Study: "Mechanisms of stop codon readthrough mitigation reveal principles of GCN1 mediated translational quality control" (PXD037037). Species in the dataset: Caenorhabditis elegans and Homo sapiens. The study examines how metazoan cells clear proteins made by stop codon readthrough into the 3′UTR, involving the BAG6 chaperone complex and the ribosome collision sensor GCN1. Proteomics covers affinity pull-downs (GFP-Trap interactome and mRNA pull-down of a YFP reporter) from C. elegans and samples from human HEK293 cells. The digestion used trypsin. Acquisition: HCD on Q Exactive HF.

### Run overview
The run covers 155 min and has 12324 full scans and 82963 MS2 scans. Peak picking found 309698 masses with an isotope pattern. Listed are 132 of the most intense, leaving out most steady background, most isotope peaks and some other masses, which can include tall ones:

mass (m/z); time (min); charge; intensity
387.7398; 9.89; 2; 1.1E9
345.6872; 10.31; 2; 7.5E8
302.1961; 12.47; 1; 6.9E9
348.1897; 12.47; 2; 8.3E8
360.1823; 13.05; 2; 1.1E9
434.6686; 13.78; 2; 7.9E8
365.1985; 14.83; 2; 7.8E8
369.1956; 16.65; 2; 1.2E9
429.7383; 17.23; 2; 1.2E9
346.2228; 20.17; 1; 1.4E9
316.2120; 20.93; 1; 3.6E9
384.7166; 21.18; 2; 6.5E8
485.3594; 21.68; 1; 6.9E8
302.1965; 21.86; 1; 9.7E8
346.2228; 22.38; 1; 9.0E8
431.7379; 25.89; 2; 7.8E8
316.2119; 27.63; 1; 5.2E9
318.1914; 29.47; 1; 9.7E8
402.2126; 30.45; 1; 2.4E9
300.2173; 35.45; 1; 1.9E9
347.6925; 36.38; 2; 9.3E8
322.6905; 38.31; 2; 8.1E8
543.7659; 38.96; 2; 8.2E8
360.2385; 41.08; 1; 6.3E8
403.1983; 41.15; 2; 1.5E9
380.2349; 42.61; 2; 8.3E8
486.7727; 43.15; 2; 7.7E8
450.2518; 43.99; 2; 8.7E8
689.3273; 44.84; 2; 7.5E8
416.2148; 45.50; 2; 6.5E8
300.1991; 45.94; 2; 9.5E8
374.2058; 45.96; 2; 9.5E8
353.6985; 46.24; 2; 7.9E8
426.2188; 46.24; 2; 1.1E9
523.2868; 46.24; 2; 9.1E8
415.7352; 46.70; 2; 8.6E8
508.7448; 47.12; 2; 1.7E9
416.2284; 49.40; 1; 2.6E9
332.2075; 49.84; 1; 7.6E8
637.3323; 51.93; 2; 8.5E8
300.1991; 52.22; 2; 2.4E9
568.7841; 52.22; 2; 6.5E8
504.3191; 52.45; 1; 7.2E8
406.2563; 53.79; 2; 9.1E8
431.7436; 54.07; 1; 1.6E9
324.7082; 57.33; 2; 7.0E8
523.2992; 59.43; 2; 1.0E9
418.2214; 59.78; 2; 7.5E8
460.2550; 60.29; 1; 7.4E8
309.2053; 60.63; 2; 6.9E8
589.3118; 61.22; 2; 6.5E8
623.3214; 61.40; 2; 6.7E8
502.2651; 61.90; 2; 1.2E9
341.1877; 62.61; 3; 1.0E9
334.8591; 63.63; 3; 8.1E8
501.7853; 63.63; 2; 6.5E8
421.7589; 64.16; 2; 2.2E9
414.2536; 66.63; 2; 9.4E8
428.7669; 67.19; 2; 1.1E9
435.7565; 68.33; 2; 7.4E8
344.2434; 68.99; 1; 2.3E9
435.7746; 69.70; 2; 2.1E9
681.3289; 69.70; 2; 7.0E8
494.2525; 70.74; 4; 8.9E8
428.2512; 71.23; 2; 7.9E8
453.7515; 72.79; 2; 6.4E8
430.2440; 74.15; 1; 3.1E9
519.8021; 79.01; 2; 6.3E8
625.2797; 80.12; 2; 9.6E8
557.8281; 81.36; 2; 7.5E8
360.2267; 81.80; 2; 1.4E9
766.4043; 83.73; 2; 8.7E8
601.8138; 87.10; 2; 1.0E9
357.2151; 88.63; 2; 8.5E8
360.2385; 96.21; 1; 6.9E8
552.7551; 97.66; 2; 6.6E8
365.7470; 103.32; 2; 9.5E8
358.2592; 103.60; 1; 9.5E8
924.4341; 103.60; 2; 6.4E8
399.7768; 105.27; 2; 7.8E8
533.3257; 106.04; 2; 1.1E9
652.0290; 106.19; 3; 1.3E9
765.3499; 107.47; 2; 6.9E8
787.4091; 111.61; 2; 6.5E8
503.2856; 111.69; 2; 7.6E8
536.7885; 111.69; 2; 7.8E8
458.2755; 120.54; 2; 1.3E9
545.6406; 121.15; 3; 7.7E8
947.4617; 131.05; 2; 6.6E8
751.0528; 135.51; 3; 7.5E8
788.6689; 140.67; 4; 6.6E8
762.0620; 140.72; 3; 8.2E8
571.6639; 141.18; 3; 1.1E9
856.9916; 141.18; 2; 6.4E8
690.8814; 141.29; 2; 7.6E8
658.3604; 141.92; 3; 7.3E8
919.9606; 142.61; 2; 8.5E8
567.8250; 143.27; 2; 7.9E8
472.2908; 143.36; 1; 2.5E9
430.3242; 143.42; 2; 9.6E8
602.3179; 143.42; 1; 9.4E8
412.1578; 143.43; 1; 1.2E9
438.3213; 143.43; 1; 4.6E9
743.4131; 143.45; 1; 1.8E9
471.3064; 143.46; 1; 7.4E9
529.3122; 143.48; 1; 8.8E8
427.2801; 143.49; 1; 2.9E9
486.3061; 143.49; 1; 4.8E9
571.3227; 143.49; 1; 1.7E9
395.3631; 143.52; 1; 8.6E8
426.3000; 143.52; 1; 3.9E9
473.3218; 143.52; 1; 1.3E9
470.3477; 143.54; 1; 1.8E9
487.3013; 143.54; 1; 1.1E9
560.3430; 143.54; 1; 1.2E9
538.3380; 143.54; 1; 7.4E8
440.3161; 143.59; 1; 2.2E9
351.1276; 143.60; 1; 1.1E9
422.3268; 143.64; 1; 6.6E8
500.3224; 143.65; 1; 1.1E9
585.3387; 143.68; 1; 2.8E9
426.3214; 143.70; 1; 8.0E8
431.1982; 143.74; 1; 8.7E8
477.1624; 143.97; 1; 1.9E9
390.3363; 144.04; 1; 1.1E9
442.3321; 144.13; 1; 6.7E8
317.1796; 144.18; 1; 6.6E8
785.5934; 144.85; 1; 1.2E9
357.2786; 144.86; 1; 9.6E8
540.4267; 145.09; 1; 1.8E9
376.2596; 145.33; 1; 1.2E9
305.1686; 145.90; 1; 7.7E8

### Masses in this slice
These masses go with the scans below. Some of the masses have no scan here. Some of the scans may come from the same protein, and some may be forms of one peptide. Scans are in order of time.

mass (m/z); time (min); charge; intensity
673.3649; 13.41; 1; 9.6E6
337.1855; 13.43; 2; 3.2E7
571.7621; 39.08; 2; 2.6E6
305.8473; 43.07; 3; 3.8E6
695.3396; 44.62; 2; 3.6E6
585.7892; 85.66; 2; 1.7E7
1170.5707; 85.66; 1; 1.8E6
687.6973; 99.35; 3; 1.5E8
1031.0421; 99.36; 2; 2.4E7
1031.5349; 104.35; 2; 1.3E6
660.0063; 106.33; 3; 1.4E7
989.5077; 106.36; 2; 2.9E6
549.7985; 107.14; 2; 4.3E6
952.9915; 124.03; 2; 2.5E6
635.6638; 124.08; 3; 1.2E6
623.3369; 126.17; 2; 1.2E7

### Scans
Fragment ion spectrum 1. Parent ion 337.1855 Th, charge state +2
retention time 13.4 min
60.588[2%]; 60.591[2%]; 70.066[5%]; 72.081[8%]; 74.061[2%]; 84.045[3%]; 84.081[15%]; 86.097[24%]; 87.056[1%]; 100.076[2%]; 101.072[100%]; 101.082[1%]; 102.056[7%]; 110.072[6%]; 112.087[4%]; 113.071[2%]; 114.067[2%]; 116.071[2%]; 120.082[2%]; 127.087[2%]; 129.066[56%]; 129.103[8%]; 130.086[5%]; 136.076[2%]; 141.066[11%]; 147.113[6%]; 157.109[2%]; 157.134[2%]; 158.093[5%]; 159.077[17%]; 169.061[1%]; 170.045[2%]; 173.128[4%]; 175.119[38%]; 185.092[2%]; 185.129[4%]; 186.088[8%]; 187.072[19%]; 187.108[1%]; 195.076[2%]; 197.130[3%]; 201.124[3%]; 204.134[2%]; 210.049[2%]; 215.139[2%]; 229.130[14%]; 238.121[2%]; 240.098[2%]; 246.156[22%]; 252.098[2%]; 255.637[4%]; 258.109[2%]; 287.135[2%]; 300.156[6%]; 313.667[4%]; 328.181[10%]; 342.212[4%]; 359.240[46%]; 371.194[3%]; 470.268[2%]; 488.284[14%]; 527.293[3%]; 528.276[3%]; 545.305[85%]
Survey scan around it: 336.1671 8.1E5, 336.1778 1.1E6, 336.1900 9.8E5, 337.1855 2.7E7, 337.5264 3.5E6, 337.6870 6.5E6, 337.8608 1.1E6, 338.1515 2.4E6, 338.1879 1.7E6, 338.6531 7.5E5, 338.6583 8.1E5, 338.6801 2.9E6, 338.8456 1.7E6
Top candidate: GAGEIAR
Probability correct: 85%
Source protein: Probable glutathione S-transferase 7 (gst-7, P91253)
Assigned peaks:
ion	m/z
a2	101.072
y5	545.305
b2	129.066
y3	359.240
y1	175.119
Imm-L/I	86.097
y2	246.156
int(GE)	187.072
int(GE-CO)	159.077
y4	488.284
y2-NH3	229.130
p-H2O^2	328.181
b3	186.088
Imm-E	102.056
int(GEI)	300.156
a3	158.093
Imm-R-NH3	112.087
y3-NH3	342.212
int(IA)	185.129
y5-NH3	528.276
Imm-E-H2O	84.045
y5-H2O	527.293
int(AGEI)	371.194
int(AGE-H2O)	240.098
int(AGE)	258.109
y4-H2O	470.268
int(IA-CO)	157.134
y1-H2O	157.109
int(GE-H2O)	169.061

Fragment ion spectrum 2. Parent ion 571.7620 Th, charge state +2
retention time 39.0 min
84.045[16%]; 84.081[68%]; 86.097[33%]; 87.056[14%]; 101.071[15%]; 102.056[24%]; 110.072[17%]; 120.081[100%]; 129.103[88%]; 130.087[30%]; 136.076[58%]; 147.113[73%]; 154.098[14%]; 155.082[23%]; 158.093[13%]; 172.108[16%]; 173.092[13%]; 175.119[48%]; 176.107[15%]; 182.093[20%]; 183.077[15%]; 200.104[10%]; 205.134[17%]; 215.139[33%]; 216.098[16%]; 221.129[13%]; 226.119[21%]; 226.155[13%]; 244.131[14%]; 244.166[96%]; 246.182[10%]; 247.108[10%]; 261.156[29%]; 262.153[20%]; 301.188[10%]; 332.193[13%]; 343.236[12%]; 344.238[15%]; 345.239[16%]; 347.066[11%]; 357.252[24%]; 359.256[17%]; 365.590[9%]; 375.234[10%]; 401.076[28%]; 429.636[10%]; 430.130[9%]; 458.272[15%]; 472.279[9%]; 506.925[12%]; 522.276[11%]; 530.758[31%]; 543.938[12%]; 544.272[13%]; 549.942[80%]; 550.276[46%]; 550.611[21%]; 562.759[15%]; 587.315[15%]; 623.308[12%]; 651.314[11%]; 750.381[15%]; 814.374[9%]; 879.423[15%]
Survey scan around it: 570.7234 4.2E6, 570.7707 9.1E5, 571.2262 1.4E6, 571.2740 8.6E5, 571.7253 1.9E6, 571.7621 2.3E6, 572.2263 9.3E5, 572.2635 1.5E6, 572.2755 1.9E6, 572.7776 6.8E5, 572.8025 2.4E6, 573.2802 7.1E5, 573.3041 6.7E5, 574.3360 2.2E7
Top candidate: QAEYEM(ox)ISR
Probability correct: 99%
Source protein: Calx-beta domain-containing protein (ncx-2, H2KYP2)
Assigned peaks:
ion	m/z
Imm-Y	136.076
y1	175.119
Imm-L/I	86.097
Imm-E	102.056
y2	262.153
b2-H2O	182.093
Imm-E-H2O	84.045
a2	172.108
y7-CH4SO	879.423
a1	101.071
b2-NH3	183.077
y6-CH4SO	750.381
p-H2O^2	562.759
y5-CH4SO	587.315
y4-CH4SO	458.272
y1-NH3	158.093
y5	651.314
y4	522.276
y3	375.234
b2	200.104
y6	814.374

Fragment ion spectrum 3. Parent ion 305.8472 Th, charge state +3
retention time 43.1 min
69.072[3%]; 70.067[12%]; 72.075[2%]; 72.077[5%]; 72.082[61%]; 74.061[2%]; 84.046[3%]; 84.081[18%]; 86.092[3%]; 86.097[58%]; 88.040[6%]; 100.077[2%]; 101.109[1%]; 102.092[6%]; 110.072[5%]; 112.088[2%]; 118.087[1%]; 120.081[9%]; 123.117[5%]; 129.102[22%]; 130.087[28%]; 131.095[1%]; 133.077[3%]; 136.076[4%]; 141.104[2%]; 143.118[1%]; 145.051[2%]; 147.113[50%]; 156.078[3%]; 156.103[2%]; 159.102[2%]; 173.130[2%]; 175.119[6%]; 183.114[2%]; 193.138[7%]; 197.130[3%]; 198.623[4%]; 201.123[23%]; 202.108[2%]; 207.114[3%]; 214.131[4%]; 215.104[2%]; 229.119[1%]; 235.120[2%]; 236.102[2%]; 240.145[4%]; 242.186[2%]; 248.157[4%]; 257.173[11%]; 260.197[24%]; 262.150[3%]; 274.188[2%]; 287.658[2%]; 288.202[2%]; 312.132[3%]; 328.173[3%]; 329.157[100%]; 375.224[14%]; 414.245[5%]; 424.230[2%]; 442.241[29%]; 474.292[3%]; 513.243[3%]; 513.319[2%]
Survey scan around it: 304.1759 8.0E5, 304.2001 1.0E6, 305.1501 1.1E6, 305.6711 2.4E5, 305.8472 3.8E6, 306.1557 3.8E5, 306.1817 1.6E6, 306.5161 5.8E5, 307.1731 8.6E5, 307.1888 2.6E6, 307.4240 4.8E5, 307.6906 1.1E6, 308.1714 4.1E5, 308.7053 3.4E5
Top candidate: RGDLVDIK
Probability correct: 99%
Source protein: Large ribosomal subunit protein eL21 (rpl-21, P34334)
Assigned peaks:
ion	m/z
b3	329.157
Imm-V	72.082
Imm-L/I	86.097
y1	147.113
b4	442.241
y1-NH3	130.087
y2	260.197
int(DL-CO)	201.123
y1-H2O	129.102
Imm-K-NH3	84.081
y3	375.224
Imm-D	88.040
a4	414.245
b2	214.131
y4	474.292
b3-NH3	312.132
b5-H2O^2	262.150
b3-H2O^2	156.078
y2-H2O	242.186
int(VD)	215.104
b4-H2O	424.230
Imm-R-NH3	112.088
y1^2	74.061
Imm-K	101.109
int(DL)	229.119

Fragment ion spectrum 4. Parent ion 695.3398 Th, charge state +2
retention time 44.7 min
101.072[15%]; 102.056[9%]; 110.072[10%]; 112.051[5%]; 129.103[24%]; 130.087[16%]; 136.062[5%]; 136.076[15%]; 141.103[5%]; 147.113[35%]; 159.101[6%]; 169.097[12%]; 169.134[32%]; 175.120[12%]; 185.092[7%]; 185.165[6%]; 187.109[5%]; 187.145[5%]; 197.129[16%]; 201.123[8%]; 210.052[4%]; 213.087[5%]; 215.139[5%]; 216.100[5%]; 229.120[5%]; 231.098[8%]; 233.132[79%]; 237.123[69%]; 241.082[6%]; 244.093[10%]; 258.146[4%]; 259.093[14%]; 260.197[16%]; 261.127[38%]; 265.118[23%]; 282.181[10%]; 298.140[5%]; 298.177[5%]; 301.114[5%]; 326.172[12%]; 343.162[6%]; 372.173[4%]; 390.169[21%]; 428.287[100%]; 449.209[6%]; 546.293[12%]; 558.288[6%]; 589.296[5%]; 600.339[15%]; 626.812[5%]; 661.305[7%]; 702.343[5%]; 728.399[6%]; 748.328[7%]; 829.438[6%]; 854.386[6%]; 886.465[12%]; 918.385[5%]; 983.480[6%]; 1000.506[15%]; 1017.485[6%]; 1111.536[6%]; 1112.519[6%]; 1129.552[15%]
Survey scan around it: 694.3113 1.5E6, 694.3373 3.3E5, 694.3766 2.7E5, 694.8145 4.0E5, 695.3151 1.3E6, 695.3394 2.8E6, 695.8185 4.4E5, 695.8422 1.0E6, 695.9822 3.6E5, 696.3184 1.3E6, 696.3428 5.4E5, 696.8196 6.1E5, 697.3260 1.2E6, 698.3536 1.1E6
Top candidate: M(ox)LENGTQGDPALK
Probability correct: 99%
Source protein: Calx-beta domain-containing protein (ncx-2, H2KYP2)
Assigned peaks:
ion	m/z
y4	428.287
a2	233.132
b2	261.127
y1	147.113
y1-H2O	129.103
b3	390.169
y1-NH3	130.087
b2-CH4SO	197.129
y2	260.197
y6	600.339
y10	1000.506
y11	1129.552
Imm-Q	101.072
y9	886.465
b3-CH4SO	326.172
int(PA)	169.097
int(EN)	244.093
int(PAL)	282.181
Imm-E	102.056
int(DP-CO)	185.092
y7	728.399
y11-H2O	1111.536
y10-NH3	983.480
y11-NH3	1112.519
y8	829.438
int(PA-CO)	141.103
int(ENG)	301.114
int(DP)	213.087
int(EN-CO)	216.100

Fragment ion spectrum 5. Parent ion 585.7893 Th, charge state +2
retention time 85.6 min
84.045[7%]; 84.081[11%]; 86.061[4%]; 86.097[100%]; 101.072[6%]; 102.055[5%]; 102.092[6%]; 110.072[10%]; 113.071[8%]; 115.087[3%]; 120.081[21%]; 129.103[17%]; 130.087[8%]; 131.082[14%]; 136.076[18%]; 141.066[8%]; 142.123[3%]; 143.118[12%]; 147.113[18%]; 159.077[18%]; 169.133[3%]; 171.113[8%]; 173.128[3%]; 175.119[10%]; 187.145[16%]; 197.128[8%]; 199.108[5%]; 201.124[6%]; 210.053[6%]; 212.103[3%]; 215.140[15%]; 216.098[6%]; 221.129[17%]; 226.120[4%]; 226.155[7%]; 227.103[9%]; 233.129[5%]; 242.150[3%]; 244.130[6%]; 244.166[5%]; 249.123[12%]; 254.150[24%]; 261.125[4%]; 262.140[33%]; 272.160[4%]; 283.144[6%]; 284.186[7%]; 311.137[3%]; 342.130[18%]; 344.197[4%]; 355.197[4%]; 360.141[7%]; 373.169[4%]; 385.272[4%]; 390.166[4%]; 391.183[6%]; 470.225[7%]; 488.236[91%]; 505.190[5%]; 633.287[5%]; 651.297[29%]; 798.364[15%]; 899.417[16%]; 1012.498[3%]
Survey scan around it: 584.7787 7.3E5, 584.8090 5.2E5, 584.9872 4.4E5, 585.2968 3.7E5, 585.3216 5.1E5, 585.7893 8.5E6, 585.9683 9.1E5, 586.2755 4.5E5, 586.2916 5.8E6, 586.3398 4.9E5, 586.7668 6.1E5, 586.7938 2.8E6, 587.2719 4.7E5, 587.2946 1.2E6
Top candidate: GTLTFYPEDK
Probability correct: 99%
Source protein: Calx-beta domain-containing protein (ncx-2, H2KYP2)
Assigned peaks:
ion	m/z
Imm-L/I	86.097
y4	488.236
y2	262.140
y5	651.297
b3-H2O	254.150
Imm-F	120.081
b2	159.077
Imm-Y	136.076
y1	147.113
int(PED)	342.130
y1-H2O	129.103
int(TF-CO)	221.129
y7	899.417
int(TL-CO)	187.145
int(TL)	215.140
y6	798.364
a2	131.082
int(TF)	249.123
Imm-K-NH3	84.081
int(PE)	227.103
y1-NH3	130.087
int(TL-H2O)	197.128
b2-H2O	141.066
y4-H2O	470.225
Imm-E-H2O	84.045
int(FY-CO)	283.144
y3	391.183
y2-H2O	244.130
int(YP-CO)	233.129
Imm-E	102.055
a3	244.166
int(YPED)	505.190
y5-H2O	633.287
int(PE-CO)	199.108
int(YP)	261.125
y3-H2O	373.169
int(YPE)	390.166
b4-H2O	355.197
b3	272.160
y8	1012.498
int(FY)	311.137

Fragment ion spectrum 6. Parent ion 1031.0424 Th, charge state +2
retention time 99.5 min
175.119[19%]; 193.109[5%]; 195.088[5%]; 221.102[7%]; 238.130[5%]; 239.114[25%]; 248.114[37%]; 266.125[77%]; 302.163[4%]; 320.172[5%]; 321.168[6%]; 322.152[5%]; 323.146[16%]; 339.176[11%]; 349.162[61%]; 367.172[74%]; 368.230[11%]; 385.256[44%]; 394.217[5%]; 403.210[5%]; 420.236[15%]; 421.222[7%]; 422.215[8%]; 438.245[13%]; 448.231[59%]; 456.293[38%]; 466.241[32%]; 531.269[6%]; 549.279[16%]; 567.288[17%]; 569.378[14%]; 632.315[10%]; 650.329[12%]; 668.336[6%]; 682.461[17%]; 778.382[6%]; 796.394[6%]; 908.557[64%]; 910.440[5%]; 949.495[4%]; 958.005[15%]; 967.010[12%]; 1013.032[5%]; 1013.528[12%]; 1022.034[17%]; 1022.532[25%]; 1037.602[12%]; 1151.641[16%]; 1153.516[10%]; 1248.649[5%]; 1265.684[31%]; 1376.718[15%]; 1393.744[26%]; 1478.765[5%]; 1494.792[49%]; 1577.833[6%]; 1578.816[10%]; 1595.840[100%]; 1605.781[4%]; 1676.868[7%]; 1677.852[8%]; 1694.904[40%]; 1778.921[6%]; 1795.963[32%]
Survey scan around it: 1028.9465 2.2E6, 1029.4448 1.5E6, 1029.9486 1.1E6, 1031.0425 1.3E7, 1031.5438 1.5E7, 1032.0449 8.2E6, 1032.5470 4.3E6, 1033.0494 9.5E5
Top candidate: GAHTVTTQNNEPELLAPLR
Probability correct: 99%
Source protein: Large ribosomal subunit protein eL21 (rpl-21, P34334)
Assigned peaks:
ion	m/z
y14	1595.840
b3	266.125
b4	367.172
y8	908.557
b4-H2O	349.162
b5-H2O	448.231
y13	1494.792
y3	385.256
y15	1694.904
y4	456.293
b3-H2O	248.114
y16	1795.963
b5	466.241
y11	1265.684
y12	1393.744
int(HT)	239.114
p-NH3^2	1022.532
y1	175.119
b6	567.288
p-H2O^2	1022.034
y6	682.461
b6-H2O	549.279
y10	1151.641
y17-H2O^2	958.005
y12-NH3	1376.718
y5	569.378
a5	438.245
y9	1037.602
y17^2	967.010
b7-H2O	650.329
a4	339.176
y3-NH3	368.230
y14-NH3	1578.816
b11	1153.516
int(HT-H2O)	221.102
b8	796.394
b8-H2O	778.382
b7	668.336
y14-H2O	1577.833
y16-NH3	1778.921
a3	238.130
y11-NH3	1248.649
b9	910.440
b15	1605.781

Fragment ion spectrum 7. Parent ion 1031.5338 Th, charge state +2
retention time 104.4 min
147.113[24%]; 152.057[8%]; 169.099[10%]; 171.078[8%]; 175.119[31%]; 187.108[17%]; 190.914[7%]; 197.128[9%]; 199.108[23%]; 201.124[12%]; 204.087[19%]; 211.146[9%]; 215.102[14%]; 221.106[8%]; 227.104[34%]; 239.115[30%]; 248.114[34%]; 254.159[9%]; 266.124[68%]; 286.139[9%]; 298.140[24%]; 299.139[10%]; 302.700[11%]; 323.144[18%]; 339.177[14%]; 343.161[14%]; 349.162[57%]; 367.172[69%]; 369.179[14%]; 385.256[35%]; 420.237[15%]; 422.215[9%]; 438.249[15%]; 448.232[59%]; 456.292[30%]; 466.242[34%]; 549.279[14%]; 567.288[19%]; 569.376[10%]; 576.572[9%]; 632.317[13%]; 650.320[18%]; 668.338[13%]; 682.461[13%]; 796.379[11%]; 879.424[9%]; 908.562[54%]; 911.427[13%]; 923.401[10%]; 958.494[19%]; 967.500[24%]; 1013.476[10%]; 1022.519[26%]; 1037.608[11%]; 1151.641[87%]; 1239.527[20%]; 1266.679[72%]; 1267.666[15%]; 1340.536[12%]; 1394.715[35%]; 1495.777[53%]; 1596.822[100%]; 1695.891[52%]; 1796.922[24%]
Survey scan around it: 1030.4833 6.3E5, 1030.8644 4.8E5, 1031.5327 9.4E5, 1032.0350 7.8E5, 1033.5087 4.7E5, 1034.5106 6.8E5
Compared with scan 6, this peptide measures about 0.98 Da heavier. Shared peaks include scan 6's y1, y3, y4, y5, y6, y8, y9 and y10. Shifted by that mass: that scan's b9 to 911.427, y11 to 1266.679, y12 to 1394.715, y13 to 1495.777, y14 to 1596.822.
Top candidate: GAHTVTTQN(deam)NEPELLAPLR
Probability correct: 99%
Source protein: Large ribosomal subunit protein eL21 (rpl-21, P34334)
Assigned peaks:
ion	m/z
y14	1596.822
y10	1151.641
y11	1266.679
b4	367.172
b3	266.124
b5-H2O	448.232
b4-H2O	349.162
y8	908.562
y13	1495.777
y15	1695.891
y3	385.256
y12	1394.715
int(EP)	227.104
b5	466.242
b3-H2O	248.114
y1	175.119
int(HT)	239.115
y4	456.292
p-H2O^2	1022.519
y16	1796.922
y17^2	967.500
int(EP-CO)	199.108
y17-H2O^2	958.494
b6	567.288
b7-H2O	650.320
a5	438.249
b6-H2O	549.279
a4	339.177
y6	682.461
b9	911.427
b7	668.338
int(TV)	201.124
y9	1037.608
int(AP)	169.099
y5	569.376
b17-NH3^2	879.424
int(PL)	211.146

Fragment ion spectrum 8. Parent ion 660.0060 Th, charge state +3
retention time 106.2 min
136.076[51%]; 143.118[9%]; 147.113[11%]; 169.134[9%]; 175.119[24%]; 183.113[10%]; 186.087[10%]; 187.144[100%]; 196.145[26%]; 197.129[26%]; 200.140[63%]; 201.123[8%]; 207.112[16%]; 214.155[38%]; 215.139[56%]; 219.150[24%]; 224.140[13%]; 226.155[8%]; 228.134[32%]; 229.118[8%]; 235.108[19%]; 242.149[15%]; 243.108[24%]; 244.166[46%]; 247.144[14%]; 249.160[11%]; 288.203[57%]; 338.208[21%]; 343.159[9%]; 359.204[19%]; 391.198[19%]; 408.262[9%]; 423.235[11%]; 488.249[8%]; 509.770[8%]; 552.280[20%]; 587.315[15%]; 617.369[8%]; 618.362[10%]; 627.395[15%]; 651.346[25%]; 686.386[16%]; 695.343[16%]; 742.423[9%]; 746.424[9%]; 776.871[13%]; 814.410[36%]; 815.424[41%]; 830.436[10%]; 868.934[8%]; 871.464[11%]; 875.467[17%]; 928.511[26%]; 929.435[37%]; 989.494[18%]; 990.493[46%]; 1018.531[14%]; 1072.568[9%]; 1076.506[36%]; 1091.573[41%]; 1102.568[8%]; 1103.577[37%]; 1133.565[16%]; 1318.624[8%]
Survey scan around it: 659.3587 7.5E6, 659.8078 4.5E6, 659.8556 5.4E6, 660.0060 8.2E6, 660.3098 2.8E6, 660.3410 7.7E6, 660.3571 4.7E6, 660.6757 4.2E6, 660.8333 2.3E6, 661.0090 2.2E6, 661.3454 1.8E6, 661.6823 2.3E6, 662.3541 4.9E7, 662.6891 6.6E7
Top candidate: QILAYAGQDFEDNRIPK
Probability correct: 99%
Source protein: Probable glutathione S-transferase 7 (gst-7, P91253)
Assigned peaks:
ion	m/z
Imm-Y	136.076
y2	244.166
a2	214.155
b3-NH3	338.208
y12^2	695.343
y9	1133.565
y5	627.395
b2	242.149
y8	1018.531
y13^2	776.871
b2-H2O	224.140
y7	871.464
y1	147.113
b4-H2O	408.262
y6	742.423
y2-H2O	226.155
y8^2	509.770
y11	1318.624
y15^2	868.934
Probably co-isolated: GGQFDYVEFTR/2 at m/z 659.81, with y1 175.119, b3 243.108, y3 423.235, y4 552.280, y5 651.346, y6 814.410, y7 929.435, y8 1076.506

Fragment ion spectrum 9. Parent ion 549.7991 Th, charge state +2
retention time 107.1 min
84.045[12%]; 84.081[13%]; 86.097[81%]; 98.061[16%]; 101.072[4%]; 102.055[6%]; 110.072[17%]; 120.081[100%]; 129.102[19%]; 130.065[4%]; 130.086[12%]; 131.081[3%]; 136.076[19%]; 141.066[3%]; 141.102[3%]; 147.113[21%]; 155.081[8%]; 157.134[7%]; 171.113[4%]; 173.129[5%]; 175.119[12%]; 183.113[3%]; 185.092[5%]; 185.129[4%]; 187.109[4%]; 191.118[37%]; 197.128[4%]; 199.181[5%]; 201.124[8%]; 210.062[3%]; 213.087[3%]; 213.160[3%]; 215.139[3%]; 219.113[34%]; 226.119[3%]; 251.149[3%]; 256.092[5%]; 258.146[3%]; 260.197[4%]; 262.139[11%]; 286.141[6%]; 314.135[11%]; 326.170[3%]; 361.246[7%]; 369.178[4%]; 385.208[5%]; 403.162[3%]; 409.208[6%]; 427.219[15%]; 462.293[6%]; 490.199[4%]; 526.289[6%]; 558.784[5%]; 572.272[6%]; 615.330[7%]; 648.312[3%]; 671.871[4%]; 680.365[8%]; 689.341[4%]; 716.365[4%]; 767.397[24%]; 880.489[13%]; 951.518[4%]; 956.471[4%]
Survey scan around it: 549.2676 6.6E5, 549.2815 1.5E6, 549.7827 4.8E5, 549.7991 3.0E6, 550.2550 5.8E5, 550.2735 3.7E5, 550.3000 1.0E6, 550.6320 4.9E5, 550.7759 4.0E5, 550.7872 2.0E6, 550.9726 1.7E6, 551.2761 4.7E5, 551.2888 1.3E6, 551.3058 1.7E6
Top candidate: FAISSMTTLK
Probability correct: 99%
Source protein: MARVEL domain-containing protein (CELE_Y79H2A.2, Q9U1R9)
Assigned peaks:
ion	m/z
Imm-F	120.081
Imm-L/I	86.097
a2	191.118
b2	219.113
y7	767.397
y1	147.113
y1-H2O	129.102
y8	880.489
Imm-K-NH3	84.081
y1-NH3	130.086
int(IS)	201.124
y6	680.365
int(AI-CO)	157.134
y3	361.246
y4	462.293
int(IS-CO)	173.129
int(TL-H2O)	197.128
int(AI)	185.129
y9	951.518
y2	260.197
int(TL)	215.139
int(IS-H2O)	183.113

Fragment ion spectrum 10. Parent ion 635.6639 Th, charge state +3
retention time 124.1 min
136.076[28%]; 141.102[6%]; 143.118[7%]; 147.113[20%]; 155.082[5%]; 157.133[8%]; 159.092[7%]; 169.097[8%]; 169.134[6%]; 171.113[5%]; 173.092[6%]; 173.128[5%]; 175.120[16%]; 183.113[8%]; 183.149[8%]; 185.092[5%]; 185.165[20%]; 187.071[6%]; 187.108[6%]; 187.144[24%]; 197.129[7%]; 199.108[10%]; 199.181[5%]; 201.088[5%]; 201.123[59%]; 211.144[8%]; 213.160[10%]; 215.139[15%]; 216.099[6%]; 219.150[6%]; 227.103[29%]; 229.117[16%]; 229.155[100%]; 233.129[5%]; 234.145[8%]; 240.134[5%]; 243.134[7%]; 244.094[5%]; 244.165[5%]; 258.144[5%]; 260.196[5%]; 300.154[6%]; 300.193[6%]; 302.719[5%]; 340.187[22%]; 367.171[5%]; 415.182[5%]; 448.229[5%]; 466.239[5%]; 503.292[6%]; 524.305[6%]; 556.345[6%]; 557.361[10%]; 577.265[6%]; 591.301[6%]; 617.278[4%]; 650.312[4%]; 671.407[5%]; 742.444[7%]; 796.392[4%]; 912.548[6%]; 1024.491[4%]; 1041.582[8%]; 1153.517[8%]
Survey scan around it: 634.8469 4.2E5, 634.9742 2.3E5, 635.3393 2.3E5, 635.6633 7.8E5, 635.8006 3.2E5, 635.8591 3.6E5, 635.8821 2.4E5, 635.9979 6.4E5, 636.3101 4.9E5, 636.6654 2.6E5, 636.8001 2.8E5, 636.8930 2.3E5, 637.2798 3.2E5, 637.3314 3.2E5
Compared with scan 6, this peptide measures about 156.10 Da lighter. Recurring here: that scan's b4, b5, b8 and b11. Moved by the same mass: that scan's y3 to 229.155 (y2 here), y4 to 300.193 (y3 here).
Top candidate: GAHTVTTQNNEPELLAPL
Probability correct: 90%
Source protein: Large ribosomal subunit protein eL21 (rpl-21, P34334)
Assigned peaks:
ion	m/z
y2	229.155
int(PEL)	340.187
y2-H2O	211.144
b11	1153.517
b11^2	577.265
int(PELLA)	524.305
y3	300.193
b5	466.239
b5-H2O	448.229
b4	367.171
b8	796.392
b12-NH3^2	617.278
b10	1024.491

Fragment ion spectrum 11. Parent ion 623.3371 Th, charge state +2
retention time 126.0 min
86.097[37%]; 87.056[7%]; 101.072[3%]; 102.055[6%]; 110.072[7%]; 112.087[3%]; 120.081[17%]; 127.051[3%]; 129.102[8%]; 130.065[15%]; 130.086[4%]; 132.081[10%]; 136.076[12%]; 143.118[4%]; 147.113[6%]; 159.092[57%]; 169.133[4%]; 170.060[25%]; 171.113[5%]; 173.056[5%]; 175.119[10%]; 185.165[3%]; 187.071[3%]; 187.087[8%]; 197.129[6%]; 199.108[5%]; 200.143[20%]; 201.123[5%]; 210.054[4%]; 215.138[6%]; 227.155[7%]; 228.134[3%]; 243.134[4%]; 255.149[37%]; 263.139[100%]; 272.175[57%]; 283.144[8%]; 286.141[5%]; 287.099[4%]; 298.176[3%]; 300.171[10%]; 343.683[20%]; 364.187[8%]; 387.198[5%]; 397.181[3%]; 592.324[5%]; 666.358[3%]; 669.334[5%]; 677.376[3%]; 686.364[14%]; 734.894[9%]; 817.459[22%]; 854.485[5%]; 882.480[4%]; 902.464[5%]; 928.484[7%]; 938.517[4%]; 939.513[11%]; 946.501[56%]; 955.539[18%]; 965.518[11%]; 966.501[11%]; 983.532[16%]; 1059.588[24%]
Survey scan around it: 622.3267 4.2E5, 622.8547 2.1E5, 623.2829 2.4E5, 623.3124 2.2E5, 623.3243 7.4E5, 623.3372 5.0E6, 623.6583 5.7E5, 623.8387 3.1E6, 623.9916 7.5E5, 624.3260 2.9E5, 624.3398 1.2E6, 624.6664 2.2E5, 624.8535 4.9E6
Top candidate: WLETRPVTPF
Probability correct: 90%
Competing matches: WIETRPVTPF [10%]
The I/L forms fit the peaks equally well.
Source protein: Probable glutathione S-transferase 7 (gst-7, P91253) (or a close relative)
Assigned peaks (best match):
ion	m/z
y2	263.139
Imm-W	159.092
a2	272.175
y8	946.501
Imm-L/I	86.097
y9	1059.588
y7	817.459
b5^2	343.683
a8	955.539
Imm-F	120.081
b8	983.532
b5	686.364
b8-H2O	965.518
b8-NH3	966.501
b2	300.171
y3	364.187
y8-H2O	928.484
int(LE-CO)	215.138
int(PV)	197.129
Imm-E	102.055
b5-NH3	669.334
int(VT)	201.123
int(TP)	199.108
a7	854.485
int(TP-CO)	171.113
int(ETR)	387.198
b7	882.480
int(LE)	243.134
int(PV-CO)	169.133
int(PVT)	298.176
Imm-R-NH3	112.087

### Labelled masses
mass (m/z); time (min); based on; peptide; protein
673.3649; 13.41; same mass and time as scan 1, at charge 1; GAGEIAR; gst-7
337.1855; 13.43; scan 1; GAGEIAR; gst-7
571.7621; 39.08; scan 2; QAEYEM(ox)ISR; ncx-2
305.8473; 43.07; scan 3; RGDLVDIK; rpl-21
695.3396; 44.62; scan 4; M(ox)LENGTQGDPALK; ncx-2
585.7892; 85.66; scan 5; GTLTFYPEDK; ncx-2
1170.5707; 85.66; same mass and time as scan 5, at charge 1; GTLTFYPEDK; ncx-2
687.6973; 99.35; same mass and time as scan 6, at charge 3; GAHTVTTQNNEPELLAPLR; rpl-21
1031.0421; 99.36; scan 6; GAHTVTTQNNEPELLAPLR; rpl-21
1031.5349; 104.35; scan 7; GAHTVTTQN(deam)NEPELLAPLR; rpl-21
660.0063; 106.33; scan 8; QILAYAGQDFEDNRIPK; gst-7
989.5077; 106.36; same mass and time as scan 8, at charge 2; QILAYAGQDFEDNRIPK; gst-7
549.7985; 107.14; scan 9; FAISSMTTLK; MARVEL domain-containing protein (Q9U1R9)
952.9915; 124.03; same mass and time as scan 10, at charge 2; GAHTVTTQNNEPELLAPL; rpl-21
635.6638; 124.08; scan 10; GAHTVTTQNNEPELLAPL; rpl-21
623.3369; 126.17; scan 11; WLETRPVTPF; gst-7 (or a close relative)

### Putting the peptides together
- Scans 1, 8 and 11: 3 peptides of Probable glutathione S-transferase 7 (gst-7, P91253). These scans cover residues 13-36 and 197-206 of its 206 residues. 1 of the peptides could also come from a close relative.
- Scans 2, 4 and 5: 3 peptides of Calx-beta domain-containing protein (ncx-2, H2KYP2). These scans cover residues 265-277, 308-316 and 419-428 of its 975 residues.
- Scans 3, 6, 7 and 10: 3 peptides of Large ribosomal subunit protein eL21 (rpl-21, P34334). These scans cover residues 36-43 and 138-156 of its 161 residues.